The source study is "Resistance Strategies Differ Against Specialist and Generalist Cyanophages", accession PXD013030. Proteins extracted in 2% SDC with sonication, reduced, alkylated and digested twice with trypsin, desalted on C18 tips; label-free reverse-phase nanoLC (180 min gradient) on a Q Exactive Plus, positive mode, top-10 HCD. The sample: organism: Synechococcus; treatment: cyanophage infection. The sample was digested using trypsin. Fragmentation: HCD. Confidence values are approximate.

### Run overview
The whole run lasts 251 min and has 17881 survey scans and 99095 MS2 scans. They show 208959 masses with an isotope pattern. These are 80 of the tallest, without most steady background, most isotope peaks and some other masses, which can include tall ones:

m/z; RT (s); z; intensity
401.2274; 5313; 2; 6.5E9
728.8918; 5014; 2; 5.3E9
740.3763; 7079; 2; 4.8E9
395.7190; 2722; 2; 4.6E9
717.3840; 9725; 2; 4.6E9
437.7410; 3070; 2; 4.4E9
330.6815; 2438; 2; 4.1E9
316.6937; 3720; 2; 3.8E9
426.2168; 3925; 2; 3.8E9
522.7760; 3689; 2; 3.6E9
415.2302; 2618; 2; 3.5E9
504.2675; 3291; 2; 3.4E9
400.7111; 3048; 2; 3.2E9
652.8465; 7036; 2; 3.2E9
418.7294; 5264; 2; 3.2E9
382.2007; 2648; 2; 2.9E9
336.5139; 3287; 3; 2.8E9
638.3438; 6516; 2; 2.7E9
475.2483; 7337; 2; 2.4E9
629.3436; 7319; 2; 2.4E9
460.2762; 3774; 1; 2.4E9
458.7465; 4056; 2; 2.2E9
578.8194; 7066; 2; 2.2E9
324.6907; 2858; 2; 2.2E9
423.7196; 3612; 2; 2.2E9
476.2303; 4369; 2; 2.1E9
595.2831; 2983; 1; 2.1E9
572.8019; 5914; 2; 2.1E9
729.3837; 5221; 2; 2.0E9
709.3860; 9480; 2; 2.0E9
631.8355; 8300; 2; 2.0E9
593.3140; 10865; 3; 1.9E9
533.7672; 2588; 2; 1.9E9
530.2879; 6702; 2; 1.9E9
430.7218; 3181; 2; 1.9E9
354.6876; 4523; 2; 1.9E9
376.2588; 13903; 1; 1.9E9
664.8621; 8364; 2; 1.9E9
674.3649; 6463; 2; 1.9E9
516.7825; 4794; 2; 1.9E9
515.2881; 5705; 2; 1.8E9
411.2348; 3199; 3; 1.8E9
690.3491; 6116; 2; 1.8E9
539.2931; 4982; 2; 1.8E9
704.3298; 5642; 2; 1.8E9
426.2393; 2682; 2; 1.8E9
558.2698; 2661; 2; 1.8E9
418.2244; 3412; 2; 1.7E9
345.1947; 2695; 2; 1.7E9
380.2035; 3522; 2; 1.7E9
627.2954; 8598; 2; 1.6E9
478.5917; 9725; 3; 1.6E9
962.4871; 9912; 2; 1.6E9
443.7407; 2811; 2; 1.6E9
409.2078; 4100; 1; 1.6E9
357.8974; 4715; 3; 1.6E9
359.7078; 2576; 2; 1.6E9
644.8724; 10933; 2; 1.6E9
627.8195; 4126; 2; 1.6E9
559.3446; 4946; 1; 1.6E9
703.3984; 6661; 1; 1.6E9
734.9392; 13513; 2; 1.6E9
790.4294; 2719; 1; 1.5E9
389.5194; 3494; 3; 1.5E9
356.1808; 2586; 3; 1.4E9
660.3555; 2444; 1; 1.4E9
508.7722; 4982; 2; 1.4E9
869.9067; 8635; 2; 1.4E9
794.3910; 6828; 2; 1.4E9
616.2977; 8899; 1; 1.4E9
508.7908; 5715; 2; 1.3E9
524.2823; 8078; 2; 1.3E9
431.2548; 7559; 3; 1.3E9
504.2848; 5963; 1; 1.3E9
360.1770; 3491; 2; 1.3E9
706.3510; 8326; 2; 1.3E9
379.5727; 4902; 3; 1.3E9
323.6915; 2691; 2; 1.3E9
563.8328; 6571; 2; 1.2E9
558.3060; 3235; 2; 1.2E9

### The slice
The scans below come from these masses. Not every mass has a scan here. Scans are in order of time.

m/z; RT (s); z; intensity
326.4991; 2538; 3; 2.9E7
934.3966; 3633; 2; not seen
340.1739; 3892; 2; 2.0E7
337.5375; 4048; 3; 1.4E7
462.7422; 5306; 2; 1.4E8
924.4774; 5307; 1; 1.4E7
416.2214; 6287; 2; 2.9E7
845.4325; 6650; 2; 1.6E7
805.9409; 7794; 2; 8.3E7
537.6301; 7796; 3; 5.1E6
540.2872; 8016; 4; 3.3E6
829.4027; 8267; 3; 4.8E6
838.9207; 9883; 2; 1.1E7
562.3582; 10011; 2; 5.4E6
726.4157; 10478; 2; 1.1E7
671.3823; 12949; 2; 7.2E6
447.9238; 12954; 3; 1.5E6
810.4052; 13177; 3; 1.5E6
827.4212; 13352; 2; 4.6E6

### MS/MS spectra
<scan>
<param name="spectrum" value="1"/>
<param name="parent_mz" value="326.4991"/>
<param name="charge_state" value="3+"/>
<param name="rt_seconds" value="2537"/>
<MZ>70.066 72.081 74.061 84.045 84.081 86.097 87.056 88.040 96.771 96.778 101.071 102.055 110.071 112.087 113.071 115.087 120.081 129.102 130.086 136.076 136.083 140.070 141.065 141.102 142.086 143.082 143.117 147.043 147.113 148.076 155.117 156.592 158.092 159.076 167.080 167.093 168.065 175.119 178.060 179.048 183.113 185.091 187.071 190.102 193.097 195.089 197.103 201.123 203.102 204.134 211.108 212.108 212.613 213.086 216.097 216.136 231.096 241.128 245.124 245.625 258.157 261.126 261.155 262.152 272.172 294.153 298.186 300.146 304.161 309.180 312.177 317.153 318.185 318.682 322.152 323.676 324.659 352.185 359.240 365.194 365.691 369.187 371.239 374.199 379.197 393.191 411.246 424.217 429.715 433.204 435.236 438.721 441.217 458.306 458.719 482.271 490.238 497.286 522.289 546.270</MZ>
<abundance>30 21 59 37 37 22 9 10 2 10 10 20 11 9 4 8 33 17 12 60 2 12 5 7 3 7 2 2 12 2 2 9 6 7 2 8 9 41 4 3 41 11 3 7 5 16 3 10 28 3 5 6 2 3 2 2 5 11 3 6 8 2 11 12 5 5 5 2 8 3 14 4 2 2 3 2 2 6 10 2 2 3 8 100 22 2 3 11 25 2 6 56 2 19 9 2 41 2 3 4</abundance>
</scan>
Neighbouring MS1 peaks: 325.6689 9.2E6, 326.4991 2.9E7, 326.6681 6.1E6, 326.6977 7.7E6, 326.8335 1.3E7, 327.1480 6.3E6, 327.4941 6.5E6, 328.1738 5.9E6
Peak assignments:
175.119: y1
262.152: y2
393.191: y3
490.238: y4
245.625: y4²⁺
323.676: y5²⁺
374.199: y6²⁺
438.721: y7²⁺
231.096: b2
158.092: y1-NH3
245.124: y2-NH3
365.194: y6-H2O²⁺
429.715: y7-H2O²⁺
213.086: b2-H2O
74.061: a1
203.102: a2
70.066: imm. P
84.045: imm. E-H2O
102.055: imm. E
112.087: imm. R-NH3
Candidate peptides:
#1 TETRPMSR	99%

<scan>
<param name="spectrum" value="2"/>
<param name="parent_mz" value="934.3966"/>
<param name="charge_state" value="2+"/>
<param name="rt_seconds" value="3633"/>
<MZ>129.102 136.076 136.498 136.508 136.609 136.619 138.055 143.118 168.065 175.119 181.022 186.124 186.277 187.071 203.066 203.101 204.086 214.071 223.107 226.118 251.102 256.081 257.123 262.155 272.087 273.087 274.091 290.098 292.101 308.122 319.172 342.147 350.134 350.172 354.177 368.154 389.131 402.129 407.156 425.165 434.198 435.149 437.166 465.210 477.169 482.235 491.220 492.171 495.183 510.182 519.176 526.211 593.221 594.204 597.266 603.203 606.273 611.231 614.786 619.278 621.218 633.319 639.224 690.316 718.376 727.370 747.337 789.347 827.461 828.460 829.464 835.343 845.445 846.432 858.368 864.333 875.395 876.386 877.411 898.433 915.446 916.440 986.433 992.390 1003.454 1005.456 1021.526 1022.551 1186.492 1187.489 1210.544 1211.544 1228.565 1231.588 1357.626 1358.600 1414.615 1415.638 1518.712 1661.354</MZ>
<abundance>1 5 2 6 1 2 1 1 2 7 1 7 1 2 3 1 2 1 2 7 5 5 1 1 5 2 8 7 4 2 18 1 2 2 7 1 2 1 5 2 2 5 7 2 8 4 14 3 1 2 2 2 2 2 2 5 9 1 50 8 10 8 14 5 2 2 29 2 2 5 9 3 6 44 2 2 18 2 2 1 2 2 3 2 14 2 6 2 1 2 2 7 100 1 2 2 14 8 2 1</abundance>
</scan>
Peak assignments:
175.119: y1
319.172: y3
434.198: y4
491.220: y5
619.278: y6
690.316: y7
747.337: y8
875.395: y9
1003.454: y10
1228.565: y12
614.786: y12²⁺
1414.615: y14
789.347: y15²⁺
203.066: b2
290.098: b3
510.182: b5
639.224: b6
864.333: b8
992.390: b9
858.368: y9-NH3
986.433: y10-NH3
1210.544: y12-H2O
1211.544: y12-NH3
606.273: y12-NH3²⁺
272.087: b3-H2O
435.149: b4-H2O
492.171: b5-H2O
621.218: b6-H2O
611.231: a6
187.071: int GE
223.107: int SY-CO
226.118: int PQ
251.102: int SY
257.123: int QQ
308.122: int SYG
350.134: int YGE
354.177: int PQQ
437.166: int SYGE
482.235: int PQQQ
136.076: imm. Y
Candidate peptides:
#1 SDSYGEPQQQGAQGDGSR with an M+1 precursor	99%

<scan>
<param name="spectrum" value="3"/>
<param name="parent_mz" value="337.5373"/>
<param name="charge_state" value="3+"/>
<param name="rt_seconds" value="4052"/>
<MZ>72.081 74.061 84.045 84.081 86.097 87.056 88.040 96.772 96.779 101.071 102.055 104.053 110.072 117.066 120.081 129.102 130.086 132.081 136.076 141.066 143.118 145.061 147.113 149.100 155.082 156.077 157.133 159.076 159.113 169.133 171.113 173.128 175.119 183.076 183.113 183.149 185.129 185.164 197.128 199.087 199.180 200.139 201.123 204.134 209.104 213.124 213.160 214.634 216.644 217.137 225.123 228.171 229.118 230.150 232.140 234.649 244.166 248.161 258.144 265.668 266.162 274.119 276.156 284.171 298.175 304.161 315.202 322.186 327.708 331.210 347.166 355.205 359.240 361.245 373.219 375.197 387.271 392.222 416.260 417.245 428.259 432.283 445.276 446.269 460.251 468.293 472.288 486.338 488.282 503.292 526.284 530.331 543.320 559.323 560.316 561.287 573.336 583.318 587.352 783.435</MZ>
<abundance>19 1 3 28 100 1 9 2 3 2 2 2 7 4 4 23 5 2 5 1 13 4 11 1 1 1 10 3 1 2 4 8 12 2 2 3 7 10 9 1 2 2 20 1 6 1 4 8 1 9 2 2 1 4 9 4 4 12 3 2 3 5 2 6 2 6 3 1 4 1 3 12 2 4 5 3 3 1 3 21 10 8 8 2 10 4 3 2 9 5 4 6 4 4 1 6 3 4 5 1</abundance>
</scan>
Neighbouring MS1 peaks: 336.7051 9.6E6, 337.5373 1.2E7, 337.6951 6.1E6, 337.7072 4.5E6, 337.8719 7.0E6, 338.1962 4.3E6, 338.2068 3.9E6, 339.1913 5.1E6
Peak assignments:
147.113: y1
74.061: y1²⁺
284.171: y2
355.205: y3
468.293: y4
234.649: y4²⁺
583.318: y5
783.435: y7
392.222: y7²⁺
228.171: b2
315.202: b3
129.102: y1-H2O
130.086: y1-NH3
266.162: y2-H2O
298.175: b3-NH3
149.100: b3-H2O²⁺
526.284: b5-NH3
322.186: int LAH
72.081: imm. V
84.081: imm. K-NH3
86.097: imm. L/I
88.040: imm. D
110.072: imm. H
Candidate peptides:
#1 KVSLDLAHK	99%

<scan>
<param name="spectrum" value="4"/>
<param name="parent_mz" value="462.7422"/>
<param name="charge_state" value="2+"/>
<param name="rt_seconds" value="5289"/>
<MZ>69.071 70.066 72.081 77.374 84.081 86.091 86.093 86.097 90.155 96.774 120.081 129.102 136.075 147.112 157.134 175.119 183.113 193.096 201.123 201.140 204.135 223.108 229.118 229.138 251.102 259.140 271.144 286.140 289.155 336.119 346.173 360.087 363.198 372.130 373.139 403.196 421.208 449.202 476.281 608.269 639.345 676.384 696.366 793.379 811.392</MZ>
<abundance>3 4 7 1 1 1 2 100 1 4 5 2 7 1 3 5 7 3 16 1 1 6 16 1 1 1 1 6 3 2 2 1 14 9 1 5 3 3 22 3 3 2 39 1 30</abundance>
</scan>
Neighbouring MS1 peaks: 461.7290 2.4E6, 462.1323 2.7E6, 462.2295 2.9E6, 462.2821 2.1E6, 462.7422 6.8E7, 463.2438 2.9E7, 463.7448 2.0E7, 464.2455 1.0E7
Peak assignments:
175.119: y1
363.198: y3
476.281: y4
639.345: y5
696.366: y6
811.392: y7
229.118: b2
286.140: b3
449.202: b4
259.140: y2-NH3
346.173: y3-NH3
793.379: y7-H2O
201.123: a2
421.208: a4
336.119: int DGY
86.097: imm. L/I
136.075: imm. Y
Candidate peptides:
#1 IDGYLSTR	99%

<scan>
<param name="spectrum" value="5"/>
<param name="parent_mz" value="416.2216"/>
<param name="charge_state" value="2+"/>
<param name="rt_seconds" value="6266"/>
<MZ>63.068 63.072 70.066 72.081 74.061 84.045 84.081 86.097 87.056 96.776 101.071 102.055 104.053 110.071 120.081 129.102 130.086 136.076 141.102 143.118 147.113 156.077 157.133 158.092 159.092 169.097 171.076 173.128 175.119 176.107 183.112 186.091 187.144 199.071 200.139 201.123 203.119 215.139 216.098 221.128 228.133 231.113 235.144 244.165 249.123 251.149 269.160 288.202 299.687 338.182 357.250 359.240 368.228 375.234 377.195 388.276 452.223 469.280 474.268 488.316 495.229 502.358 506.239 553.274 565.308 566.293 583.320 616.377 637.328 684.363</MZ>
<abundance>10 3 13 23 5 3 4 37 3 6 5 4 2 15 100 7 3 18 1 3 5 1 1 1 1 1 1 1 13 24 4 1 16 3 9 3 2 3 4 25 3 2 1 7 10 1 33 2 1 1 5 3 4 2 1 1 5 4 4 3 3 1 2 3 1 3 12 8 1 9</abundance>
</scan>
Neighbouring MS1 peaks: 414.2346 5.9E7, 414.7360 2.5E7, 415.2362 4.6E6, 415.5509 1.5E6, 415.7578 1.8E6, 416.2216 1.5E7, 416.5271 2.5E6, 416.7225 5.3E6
Peak assignments:
269.160: y2
368.228: y3
469.280: y4
235.144: y4²⁺
583.320: y5
684.363: y6
249.123: b2
251.149: y2-H2O
565.308: y5-H2O
566.293: y5-NH3
231.113: b2-H2O
221.128: a2
173.128: int TV-CO
183.112: int TV-H2O
201.123: int TV
216.098: int TN
338.182: int TVH
452.223: int NTVH
72.081: imm. V
74.061: imm. T
86.097: imm. L/I
87.056: imm. N
110.071: imm. H
120.081: imm. F
Candidate peptides:
#1 FTNTVHI	98%

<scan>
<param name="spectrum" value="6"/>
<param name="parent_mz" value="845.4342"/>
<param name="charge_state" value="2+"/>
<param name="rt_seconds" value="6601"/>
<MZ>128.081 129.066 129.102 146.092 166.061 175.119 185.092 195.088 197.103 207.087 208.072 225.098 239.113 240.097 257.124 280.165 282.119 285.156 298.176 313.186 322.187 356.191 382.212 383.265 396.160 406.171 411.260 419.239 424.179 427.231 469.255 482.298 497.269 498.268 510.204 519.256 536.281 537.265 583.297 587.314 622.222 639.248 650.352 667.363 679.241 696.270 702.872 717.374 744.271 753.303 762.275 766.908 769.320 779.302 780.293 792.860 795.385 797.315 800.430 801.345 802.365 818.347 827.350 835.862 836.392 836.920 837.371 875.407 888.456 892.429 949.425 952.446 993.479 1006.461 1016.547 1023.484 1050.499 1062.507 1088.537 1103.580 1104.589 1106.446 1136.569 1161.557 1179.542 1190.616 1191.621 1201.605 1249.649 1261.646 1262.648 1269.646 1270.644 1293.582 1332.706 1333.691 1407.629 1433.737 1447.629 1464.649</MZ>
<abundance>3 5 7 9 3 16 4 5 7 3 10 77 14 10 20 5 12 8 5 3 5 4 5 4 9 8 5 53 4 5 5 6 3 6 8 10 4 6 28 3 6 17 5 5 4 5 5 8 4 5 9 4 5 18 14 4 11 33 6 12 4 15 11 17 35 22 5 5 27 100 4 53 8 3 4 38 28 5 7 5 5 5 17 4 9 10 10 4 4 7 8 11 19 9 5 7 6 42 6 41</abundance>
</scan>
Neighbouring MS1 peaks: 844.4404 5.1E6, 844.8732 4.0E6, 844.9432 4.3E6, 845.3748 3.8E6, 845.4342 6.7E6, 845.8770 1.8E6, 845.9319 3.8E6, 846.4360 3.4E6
Peak assignments: none made
Candidate peptides: none found

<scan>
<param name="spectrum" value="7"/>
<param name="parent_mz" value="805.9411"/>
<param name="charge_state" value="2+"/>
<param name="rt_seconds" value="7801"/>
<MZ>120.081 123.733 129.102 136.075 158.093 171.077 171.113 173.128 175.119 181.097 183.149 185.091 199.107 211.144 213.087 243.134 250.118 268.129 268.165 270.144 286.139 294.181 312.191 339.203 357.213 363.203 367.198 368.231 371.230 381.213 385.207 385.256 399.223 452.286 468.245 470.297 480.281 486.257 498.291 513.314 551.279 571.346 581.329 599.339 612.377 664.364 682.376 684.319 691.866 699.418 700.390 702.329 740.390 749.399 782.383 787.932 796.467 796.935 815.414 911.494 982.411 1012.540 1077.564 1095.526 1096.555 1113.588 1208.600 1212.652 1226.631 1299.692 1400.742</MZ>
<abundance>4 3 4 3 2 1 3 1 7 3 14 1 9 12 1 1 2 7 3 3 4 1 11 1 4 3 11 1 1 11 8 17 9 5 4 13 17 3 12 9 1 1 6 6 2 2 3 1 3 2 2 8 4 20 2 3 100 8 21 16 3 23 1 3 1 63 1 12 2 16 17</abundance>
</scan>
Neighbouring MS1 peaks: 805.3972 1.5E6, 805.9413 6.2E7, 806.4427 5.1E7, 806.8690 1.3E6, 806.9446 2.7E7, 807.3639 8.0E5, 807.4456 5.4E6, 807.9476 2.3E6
Peak assignments:
175.119: y1
385.256: y3
513.314: y4
612.377: y5
699.418: y6
796.467: y7
911.494: y8
1012.540: y9
1113.588: y10
1212.652: y11
1299.692: y12
1400.742: y13
749.399: y14²⁺
211.144: b2
312.191: b3
399.223: b4
498.291: b5
599.339: b6
700.390: b7
815.414: b8
1226.631: b12
158.093: y1-NH3
368.231: y3-NH3
1096.555: y10-NH3
691.866: y13-H2O²⁺
740.390: y14-H2O²⁺
294.181: b3-H2O
381.213: b4-H2O
480.281: b5-H2O
581.329: b6-H2O
682.376: b7-H2O
183.149: a2
371.230: a4
470.297: a5
571.346: a6
796.935: precursor-H2O²⁺
171.113: int PT-CO
181.097: int PT-H2O
185.091: int PS
199.107: int PT
213.087: int DP
268.129: int PTS-H2O
286.139: int PTS
339.203: int QPL
385.207: int PTSV
486.257: int PTSVT
Candidate peptides:
#1 LPTSVTTDPSVQPLR	99%

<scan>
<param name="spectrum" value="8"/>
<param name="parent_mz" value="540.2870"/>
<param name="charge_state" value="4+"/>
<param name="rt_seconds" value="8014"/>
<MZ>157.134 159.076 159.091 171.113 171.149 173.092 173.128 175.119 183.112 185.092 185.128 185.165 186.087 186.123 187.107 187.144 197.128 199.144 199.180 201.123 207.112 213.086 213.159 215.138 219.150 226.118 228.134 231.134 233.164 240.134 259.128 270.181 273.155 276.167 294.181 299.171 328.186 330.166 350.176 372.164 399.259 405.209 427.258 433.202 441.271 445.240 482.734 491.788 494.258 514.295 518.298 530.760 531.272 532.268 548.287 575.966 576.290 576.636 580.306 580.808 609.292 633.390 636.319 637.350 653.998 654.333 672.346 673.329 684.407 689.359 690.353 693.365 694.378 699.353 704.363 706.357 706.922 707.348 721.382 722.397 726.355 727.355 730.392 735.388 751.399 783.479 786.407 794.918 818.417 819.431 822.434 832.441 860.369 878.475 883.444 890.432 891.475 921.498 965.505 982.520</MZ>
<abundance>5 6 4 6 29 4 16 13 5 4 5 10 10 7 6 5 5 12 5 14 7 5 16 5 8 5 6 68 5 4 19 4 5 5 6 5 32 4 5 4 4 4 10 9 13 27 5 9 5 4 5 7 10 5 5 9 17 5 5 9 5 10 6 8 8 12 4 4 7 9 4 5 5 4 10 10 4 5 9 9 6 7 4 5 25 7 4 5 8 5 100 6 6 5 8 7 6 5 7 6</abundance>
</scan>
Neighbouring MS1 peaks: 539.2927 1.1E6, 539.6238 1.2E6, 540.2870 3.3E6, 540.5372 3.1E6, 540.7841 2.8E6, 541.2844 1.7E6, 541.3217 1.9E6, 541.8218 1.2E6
Peak assignments:
445.240: y5
689.359: y7
883.444: y9
982.520: y10
730.392: y15²⁺
794.918: y16²⁺
575.966: y17³⁺
653.998: y19³⁺
199.144: b2
270.181: b3
699.353: b6
350.176: b6²⁺
532.268: b10²⁺
735.388: b14²⁺
273.155: y3-H2O
672.346: y7-NH3
721.382: y15-H2O²⁺
786.407: y16-NH3²⁺
171.149: a2
372.164: int AYH
654.333: y19³⁺+i
Candidate peptides:
#1 VVAYHEVGHAIVGHLMPGGSK	99%

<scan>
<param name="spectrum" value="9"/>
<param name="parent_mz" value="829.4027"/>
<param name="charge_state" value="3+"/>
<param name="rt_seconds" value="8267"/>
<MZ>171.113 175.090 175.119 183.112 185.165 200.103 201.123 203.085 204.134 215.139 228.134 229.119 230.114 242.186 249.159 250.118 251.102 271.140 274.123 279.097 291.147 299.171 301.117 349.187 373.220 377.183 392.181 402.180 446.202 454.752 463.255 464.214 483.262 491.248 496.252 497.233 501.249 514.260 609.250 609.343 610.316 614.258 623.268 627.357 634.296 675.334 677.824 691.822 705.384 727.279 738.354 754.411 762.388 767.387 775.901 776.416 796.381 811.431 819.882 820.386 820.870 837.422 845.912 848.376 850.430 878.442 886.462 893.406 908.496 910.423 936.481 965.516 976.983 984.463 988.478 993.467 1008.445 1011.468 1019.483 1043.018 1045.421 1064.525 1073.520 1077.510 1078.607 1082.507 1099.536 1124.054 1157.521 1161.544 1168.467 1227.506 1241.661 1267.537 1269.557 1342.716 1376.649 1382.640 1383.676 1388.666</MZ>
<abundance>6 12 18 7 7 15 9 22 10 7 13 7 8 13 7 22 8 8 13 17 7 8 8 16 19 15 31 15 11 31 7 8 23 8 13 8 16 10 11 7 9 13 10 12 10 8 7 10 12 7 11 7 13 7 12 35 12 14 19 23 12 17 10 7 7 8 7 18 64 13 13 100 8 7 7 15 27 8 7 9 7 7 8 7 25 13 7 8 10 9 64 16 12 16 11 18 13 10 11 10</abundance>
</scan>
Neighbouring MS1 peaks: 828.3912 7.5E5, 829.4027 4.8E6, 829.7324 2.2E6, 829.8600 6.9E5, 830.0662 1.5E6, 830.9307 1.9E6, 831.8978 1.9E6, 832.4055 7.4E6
Peak assignments:
204.134: y1
754.411: y7
811.431: y8
908.496: y9
454.752: y9²⁺
965.516: y10
483.262: y10²⁺
1078.607: y11
1241.661: y12
1342.716: y13
878.442: y17²⁺
993.467: y19²⁺
1043.018: y20²⁺
203.085: b2
274.123: b3
402.180: b4
501.249: b5
1045.421: b10
984.463: y19-H2O²⁺
1227.506: b12-H2O
175.090: a2
271.140: int AAQ
299.171: int AQV
Candidate peptides:
#1 MAAQVDDGPC[Carbamidomethyl]VTYIGPGGSGHLVK[Carbamidomethyl]	40%
#2 MAAQVDDGPC[Carbamidomethyl]VTYIGPGGSGH[Carbamidomethyl]LVK	30%

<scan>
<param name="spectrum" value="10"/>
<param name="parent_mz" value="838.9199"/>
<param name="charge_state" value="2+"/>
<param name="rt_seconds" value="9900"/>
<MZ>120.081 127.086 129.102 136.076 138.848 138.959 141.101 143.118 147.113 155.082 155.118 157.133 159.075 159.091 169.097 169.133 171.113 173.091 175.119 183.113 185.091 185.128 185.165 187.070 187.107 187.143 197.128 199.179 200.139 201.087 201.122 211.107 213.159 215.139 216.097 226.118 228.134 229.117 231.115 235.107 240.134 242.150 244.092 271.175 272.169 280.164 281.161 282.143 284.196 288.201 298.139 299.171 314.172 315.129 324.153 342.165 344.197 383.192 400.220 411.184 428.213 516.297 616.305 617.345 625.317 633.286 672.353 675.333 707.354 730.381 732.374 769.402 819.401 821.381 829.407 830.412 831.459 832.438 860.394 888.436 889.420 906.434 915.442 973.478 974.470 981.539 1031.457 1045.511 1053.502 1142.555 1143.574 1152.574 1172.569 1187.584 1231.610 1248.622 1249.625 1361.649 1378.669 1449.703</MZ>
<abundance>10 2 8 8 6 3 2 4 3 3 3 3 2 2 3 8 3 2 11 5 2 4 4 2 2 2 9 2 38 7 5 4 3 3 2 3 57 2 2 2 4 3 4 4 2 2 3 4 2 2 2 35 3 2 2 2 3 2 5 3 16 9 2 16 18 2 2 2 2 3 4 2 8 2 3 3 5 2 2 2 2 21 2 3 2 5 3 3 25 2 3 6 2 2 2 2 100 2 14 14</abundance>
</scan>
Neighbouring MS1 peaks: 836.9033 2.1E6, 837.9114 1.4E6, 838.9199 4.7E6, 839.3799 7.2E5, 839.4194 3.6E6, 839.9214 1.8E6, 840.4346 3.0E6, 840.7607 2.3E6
Peak assignments:
175.119: y1
288.201: y2
516.297: y4
617.345: y5
732.374: y6
819.401: y7
906.434: y8
1053.502: y9
1152.574: y10
1249.625: y11
625.317: y11²⁺
1378.669: y12
1449.703: y13
228.134: b2
299.171: b3
428.213: b4
1231.610: y11-H2O
616.305: y11-H2O²⁺
1361.649: y12-NH3
211.107: b2-NH3
281.161: b3-H2O
282.143: b3-NH3
411.184: b4-NH3
200.139: a2
271.175: a3
400.220: a4
830.412: precursor-NH3²⁺
157.133: int LA-CO
169.133: int PV-CO
173.091: int AE-CO
185.128: int LA
197.128: int PV
201.087: int AE
235.107: int FS
298.139: int AEP
314.172: int LAE
344.197: int PVF
633.286: int PVFSSD
120.081: imm. F
Candidate peptides:
#1 NLAEPVFSSDTPMIR	99%

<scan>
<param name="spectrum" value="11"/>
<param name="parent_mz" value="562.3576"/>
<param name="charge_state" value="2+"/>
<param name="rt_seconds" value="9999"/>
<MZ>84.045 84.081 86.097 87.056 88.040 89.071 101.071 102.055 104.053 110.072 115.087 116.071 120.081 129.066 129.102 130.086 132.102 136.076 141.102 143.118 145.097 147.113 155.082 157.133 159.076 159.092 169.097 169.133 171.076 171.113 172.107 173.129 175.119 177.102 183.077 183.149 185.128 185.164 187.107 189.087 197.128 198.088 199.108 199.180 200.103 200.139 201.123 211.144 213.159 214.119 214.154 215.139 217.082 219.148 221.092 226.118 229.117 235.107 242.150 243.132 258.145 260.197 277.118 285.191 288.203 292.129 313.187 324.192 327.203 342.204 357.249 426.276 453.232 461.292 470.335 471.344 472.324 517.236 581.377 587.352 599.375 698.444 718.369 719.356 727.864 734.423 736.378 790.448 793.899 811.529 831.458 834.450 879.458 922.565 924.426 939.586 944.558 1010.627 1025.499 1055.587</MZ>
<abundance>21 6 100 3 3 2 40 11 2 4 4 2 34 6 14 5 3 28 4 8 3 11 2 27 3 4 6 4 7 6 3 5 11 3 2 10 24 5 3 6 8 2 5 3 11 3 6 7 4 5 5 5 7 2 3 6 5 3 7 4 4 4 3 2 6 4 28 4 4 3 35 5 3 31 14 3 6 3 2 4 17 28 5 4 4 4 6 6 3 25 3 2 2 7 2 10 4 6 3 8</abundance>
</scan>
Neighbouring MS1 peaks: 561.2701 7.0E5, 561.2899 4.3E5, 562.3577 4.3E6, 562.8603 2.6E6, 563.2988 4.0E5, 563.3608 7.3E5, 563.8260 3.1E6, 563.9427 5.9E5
Peak assignments:
147.113: y1
260.197: y2
357.249: y3
470.335: y4
599.375: y5
698.444: y6
811.529: y7
939.586: y8
1010.627: y9
185.128: b2
313.187: b3
426.276: b4
129.102: y1-H2O
130.086: y1-NH3
922.565: y8-NH3
461.292: y8-H2O²⁺
157.133: a2
285.191: a3
172.107: int AQ-CO
183.149: int LP-CO
185.164: int LV-CO
200.103: int AQ
201.123: int VE-CO
211.144: int LP
213.159: int LV
214.154: int QL-CO
215.139: int EL-CO
229.117: int VE
242.150: int QL
243.132: int EL
324.192: int LVE-H2O
342.204: int LVE
84.045: imm. E-H2O
84.081: imm. K-NH3
86.097: imm. L/I
101.071: imm. Q
102.055: imm. E
Candidate peptides:
#1 LAQLVELPLK	99%

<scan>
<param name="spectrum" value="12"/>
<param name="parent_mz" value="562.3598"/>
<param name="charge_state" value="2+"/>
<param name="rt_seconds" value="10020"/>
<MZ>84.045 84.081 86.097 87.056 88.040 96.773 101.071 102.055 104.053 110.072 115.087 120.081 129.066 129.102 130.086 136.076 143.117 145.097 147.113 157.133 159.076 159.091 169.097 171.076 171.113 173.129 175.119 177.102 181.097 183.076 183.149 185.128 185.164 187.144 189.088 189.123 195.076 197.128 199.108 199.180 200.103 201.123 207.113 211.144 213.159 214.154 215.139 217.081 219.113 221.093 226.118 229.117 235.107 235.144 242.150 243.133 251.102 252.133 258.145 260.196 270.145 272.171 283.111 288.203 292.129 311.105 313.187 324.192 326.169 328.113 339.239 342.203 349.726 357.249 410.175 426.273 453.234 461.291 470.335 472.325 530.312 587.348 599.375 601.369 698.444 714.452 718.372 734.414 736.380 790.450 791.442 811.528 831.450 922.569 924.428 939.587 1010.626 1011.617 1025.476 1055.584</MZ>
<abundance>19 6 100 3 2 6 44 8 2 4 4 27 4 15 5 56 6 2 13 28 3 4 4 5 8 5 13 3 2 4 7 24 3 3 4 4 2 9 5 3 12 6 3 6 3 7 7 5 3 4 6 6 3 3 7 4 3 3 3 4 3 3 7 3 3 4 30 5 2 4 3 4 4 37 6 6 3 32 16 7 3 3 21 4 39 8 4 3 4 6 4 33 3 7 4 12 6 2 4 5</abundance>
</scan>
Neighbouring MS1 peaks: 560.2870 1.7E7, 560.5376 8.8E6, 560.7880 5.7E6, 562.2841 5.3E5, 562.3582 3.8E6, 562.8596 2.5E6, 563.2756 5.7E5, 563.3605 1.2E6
Same precursor as scan 11 and at about the same time. The peaks in common include scan 11's y2, y3, y4, y5, y6, y7, y8 and y9.
Peak assignments:
147.113: y1
260.196: y2
357.249: y3
470.335: y4
599.375: y5
698.444: y6
349.726: y6²⁺
811.528: y7
939.587: y8
1010.626: y9
185.128: b2
313.187: b3
426.273: b4
129.102: y1-H2O
130.086: y1-NH3
339.239: y3-H2O
461.291: y8-H2O²⁺
157.133: a2
183.149: int LP-CO
185.164: int LV-CO
200.103: int AQ
201.123: int VE-CO
211.144: int LP
213.159: int LV
214.154: int QL-CO
215.139: int EL-CO
229.117: int VE
242.150: int QL
243.133: int EL
324.192: int LVE-H2O
342.203: int LVE
84.045: imm. E-H2O
84.081: imm. K-NH3
86.097: imm. L/I
101.071: imm. Q
102.055: imm. E
Candidate peptides:
#1 LAQLVELPLK	99%

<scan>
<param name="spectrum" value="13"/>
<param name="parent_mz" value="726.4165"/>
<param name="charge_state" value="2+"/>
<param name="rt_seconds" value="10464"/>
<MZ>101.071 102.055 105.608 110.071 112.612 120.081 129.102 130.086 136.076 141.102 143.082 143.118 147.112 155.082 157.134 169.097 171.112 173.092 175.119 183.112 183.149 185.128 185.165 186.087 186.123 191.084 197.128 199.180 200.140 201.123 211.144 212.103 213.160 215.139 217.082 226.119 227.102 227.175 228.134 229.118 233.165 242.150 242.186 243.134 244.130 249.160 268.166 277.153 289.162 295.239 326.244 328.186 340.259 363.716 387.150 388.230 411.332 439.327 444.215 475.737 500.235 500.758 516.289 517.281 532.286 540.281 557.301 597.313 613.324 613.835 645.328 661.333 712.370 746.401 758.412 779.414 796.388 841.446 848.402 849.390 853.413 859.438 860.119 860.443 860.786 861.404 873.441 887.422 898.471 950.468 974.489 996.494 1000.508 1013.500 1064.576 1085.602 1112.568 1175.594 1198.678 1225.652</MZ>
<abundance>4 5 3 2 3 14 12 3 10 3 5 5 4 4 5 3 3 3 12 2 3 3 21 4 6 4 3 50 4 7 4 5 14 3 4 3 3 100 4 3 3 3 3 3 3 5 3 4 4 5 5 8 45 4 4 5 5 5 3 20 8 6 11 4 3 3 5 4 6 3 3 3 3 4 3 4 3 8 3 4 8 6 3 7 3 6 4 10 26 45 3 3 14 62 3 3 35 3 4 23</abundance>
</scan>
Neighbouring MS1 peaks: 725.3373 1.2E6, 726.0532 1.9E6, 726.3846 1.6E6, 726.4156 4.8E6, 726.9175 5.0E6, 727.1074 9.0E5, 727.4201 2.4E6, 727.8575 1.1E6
Peak assignments:
175.119: y1
289.162: y2
388.230: y3
516.289: y5
363.716: y7²⁺
841.446: y8
898.471: y9
1013.500: y10
1112.568: y11
1225.652: y12
613.324: y12²⁺
227.175: b2
340.259: b3
439.327: b4
199.180: a2
411.332: a4
143.118: int LG-CO
171.112: int LG
183.149: int PL-CO
185.165: int LV-CO
211.144: int PL
213.160: int LV
228.134: int GAV
242.150: int LGA
268.166: int PLG
326.244: int LLV
328.186: int LVD
387.150: int VDGD
Candidate peptides:
#1 ILLVDGDPLGAVNR	99%

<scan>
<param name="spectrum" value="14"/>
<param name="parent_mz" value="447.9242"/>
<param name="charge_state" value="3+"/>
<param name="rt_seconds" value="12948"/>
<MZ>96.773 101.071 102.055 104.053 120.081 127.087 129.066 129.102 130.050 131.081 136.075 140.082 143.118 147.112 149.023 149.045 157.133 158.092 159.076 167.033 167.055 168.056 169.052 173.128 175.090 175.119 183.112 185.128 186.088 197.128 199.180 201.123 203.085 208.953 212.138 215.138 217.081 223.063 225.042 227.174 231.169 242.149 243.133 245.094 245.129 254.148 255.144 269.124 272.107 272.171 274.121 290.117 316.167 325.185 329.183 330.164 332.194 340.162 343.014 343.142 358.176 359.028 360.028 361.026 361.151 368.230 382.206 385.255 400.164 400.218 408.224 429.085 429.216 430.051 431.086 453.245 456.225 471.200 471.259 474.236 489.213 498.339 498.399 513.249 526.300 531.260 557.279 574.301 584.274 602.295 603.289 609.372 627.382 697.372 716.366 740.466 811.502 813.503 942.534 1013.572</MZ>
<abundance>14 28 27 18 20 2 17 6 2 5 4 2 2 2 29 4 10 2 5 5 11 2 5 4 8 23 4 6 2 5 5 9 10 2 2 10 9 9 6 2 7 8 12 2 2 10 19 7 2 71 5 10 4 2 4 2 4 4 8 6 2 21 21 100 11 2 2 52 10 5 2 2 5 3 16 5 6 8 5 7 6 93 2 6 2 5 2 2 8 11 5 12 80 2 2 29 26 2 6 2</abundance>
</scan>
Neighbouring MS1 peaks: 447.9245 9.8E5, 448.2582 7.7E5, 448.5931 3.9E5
Peak assignments:
175.119: y1
272.171: y2
385.255: y3
498.339: y4
627.382: y5
740.466: y6
811.502: y7
942.534: y8
1013.572: y9
129.066: b2
242.149: b3
329.183: b4
400.218: b5
531.260: b6
602.295: b7
158.092: y1-NH3
255.144: y2-NH3
368.230: y3-NH3
609.372: y5-H2O
382.206: b5-H2O
513.249: b6-H2O
697.372: b8-H2O
101.071: a2
574.301: a7
131.081: int SA-CO
157.133: int AL-CO
159.076: int SA
173.128: int LS-CO
175.090: int AM-CO
183.112: int LS-H2O
185.128: int AL
199.180: int LL-CO
201.123: int LS
203.085: int AM
215.138: int LE-CO
227.174: int LL
243.133: int LE
272.107: int SAM-H2O
274.121: int AMA
290.117: int SAM
316.167: int MAL
361.151: int SAMA
102.055: imm. E
104.053: imm. M
Candidate peptides:
#1 GALSAMALELLPR	99%

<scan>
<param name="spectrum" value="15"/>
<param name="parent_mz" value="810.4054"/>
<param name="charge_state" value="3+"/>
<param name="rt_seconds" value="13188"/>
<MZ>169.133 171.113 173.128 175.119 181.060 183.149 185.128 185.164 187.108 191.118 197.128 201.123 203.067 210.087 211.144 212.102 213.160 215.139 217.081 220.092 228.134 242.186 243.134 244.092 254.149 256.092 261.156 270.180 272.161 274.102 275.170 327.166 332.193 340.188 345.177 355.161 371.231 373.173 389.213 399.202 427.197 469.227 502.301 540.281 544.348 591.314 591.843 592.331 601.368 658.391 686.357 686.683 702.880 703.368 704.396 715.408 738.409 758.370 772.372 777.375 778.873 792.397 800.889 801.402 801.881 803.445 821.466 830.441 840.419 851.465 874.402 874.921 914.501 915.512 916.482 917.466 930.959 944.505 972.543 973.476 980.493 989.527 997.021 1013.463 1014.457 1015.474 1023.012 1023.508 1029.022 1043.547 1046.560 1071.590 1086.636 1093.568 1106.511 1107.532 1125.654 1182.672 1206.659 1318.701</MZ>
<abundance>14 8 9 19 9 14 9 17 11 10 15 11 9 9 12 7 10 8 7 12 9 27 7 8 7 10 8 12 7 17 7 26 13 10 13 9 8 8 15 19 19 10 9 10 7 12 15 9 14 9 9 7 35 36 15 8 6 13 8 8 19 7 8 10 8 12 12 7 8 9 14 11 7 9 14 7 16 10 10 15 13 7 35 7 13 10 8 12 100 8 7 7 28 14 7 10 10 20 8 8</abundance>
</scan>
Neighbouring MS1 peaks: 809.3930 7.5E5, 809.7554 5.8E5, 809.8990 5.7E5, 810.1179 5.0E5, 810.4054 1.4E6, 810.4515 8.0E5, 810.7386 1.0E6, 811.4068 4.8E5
Peak assignments:
175.119: y1
772.372: y13²⁺
800.889: y14²⁺
874.402: y15²⁺
930.959: y16²⁺
980.493: y17²⁺
1029.022: y18²⁺
217.081: b2
274.102: b3
373.173: b4
997.021: y18-CH4SO²⁺
256.092: b3-H2O
355.161: b4-H2O
345.177: a4
Candidate peptides:
#1 ESGVPVIFGVLTTDTM[Oxidation]QQALER plus a sodium ion in place of a proton (+21.982 Da), site not determined	40%

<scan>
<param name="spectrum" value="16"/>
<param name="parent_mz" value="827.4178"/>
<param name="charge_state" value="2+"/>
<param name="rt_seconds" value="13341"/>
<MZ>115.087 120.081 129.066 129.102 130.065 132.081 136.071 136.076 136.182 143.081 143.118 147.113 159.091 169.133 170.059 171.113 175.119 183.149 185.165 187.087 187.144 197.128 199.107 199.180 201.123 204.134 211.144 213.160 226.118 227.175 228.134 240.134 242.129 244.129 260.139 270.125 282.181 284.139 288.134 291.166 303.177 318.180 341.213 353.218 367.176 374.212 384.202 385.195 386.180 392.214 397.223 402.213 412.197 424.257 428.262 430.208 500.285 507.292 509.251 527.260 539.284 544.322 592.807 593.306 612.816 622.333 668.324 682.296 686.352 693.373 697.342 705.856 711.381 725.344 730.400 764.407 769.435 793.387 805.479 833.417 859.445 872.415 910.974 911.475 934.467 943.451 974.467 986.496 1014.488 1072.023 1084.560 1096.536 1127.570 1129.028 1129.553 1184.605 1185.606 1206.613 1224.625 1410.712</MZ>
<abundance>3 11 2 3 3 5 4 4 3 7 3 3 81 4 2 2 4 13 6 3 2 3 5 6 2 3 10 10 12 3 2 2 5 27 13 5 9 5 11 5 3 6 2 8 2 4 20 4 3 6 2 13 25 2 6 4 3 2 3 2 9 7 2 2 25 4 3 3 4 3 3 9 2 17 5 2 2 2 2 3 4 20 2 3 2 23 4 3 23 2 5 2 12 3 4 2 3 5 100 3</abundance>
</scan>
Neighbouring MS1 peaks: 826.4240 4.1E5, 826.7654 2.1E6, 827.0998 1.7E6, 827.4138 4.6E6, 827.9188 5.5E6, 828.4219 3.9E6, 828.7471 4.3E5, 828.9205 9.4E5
Peak assignments:
147.113: y1
204.134: y2
291.166: y3
392.214: y4
539.284: y5
668.324: y6
725.344: y7
872.415: y8
943.451: y9
1014.488: y10
1127.570: y11
1224.625: y12
612.816: y12²⁺
1410.712: y13
705.856: y13²⁺
143.081: b2
244.129: b3
430.208: b4
527.260: b5
711.381: b7
129.102: y1-H2O
1206.613: y12-H2O
697.342: y13-NH3²⁺
226.118: b3-H2O
412.197: b4-H2O
509.251: b5-H2O
622.333: b6-H2O
693.373: b7-H2O
764.407: b8-H2O
911.475: b9-H2O
115.087: a2
402.213: a4
183.149: int PL-CO
211.144: int PL
260.139: int TW-CO
270.125: int TW-H2O
282.181: int PLA
284.139: int WP
288.134: int TW
353.218: int PLAA
397.223: int WPL
500.285: int PLAAF
120.081: imm. F
159.091: imm. W
Candidate peptides:
#1 AATWPLAAFGEFTSGK	99%

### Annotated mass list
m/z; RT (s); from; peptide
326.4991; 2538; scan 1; TETRPMSR
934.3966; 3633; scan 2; SDSYGEPQQQGAQGDGSR with an M+1 precursor
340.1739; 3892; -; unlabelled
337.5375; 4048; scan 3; KVSLDLAHK
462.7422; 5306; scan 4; IDGYLSTR
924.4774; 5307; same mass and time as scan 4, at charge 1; IDGYLSTR
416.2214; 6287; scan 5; FTNTVHI
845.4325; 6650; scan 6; unlabelled
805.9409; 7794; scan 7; LPTSVTTDPSVQPLR
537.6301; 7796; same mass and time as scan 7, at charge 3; LPTSVTTDPSVQPLR
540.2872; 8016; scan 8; VVAYHEVGHAIVGHLMPGGSK
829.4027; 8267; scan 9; MAAQVDDGPC[Carbamidomethyl]VTYIGPGGSGHLVK[Carbamidomethyl] (only a guess)
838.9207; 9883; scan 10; NLAEPVFSSDTPMIR
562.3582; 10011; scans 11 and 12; LAQLVELPLK
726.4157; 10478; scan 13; ILLVDGDPLGAVNR
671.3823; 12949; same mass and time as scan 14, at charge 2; GALSAMALELLPR
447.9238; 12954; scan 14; GALSAMALELLPR
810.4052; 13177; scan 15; ESGVPVIFGVLTTDTM[Oxidation]QQALER with a sodium ion in place of a proton (+21.982 Da) (unlocalised) (only a guess)
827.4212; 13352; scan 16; AATWPLAAFGEFTSGK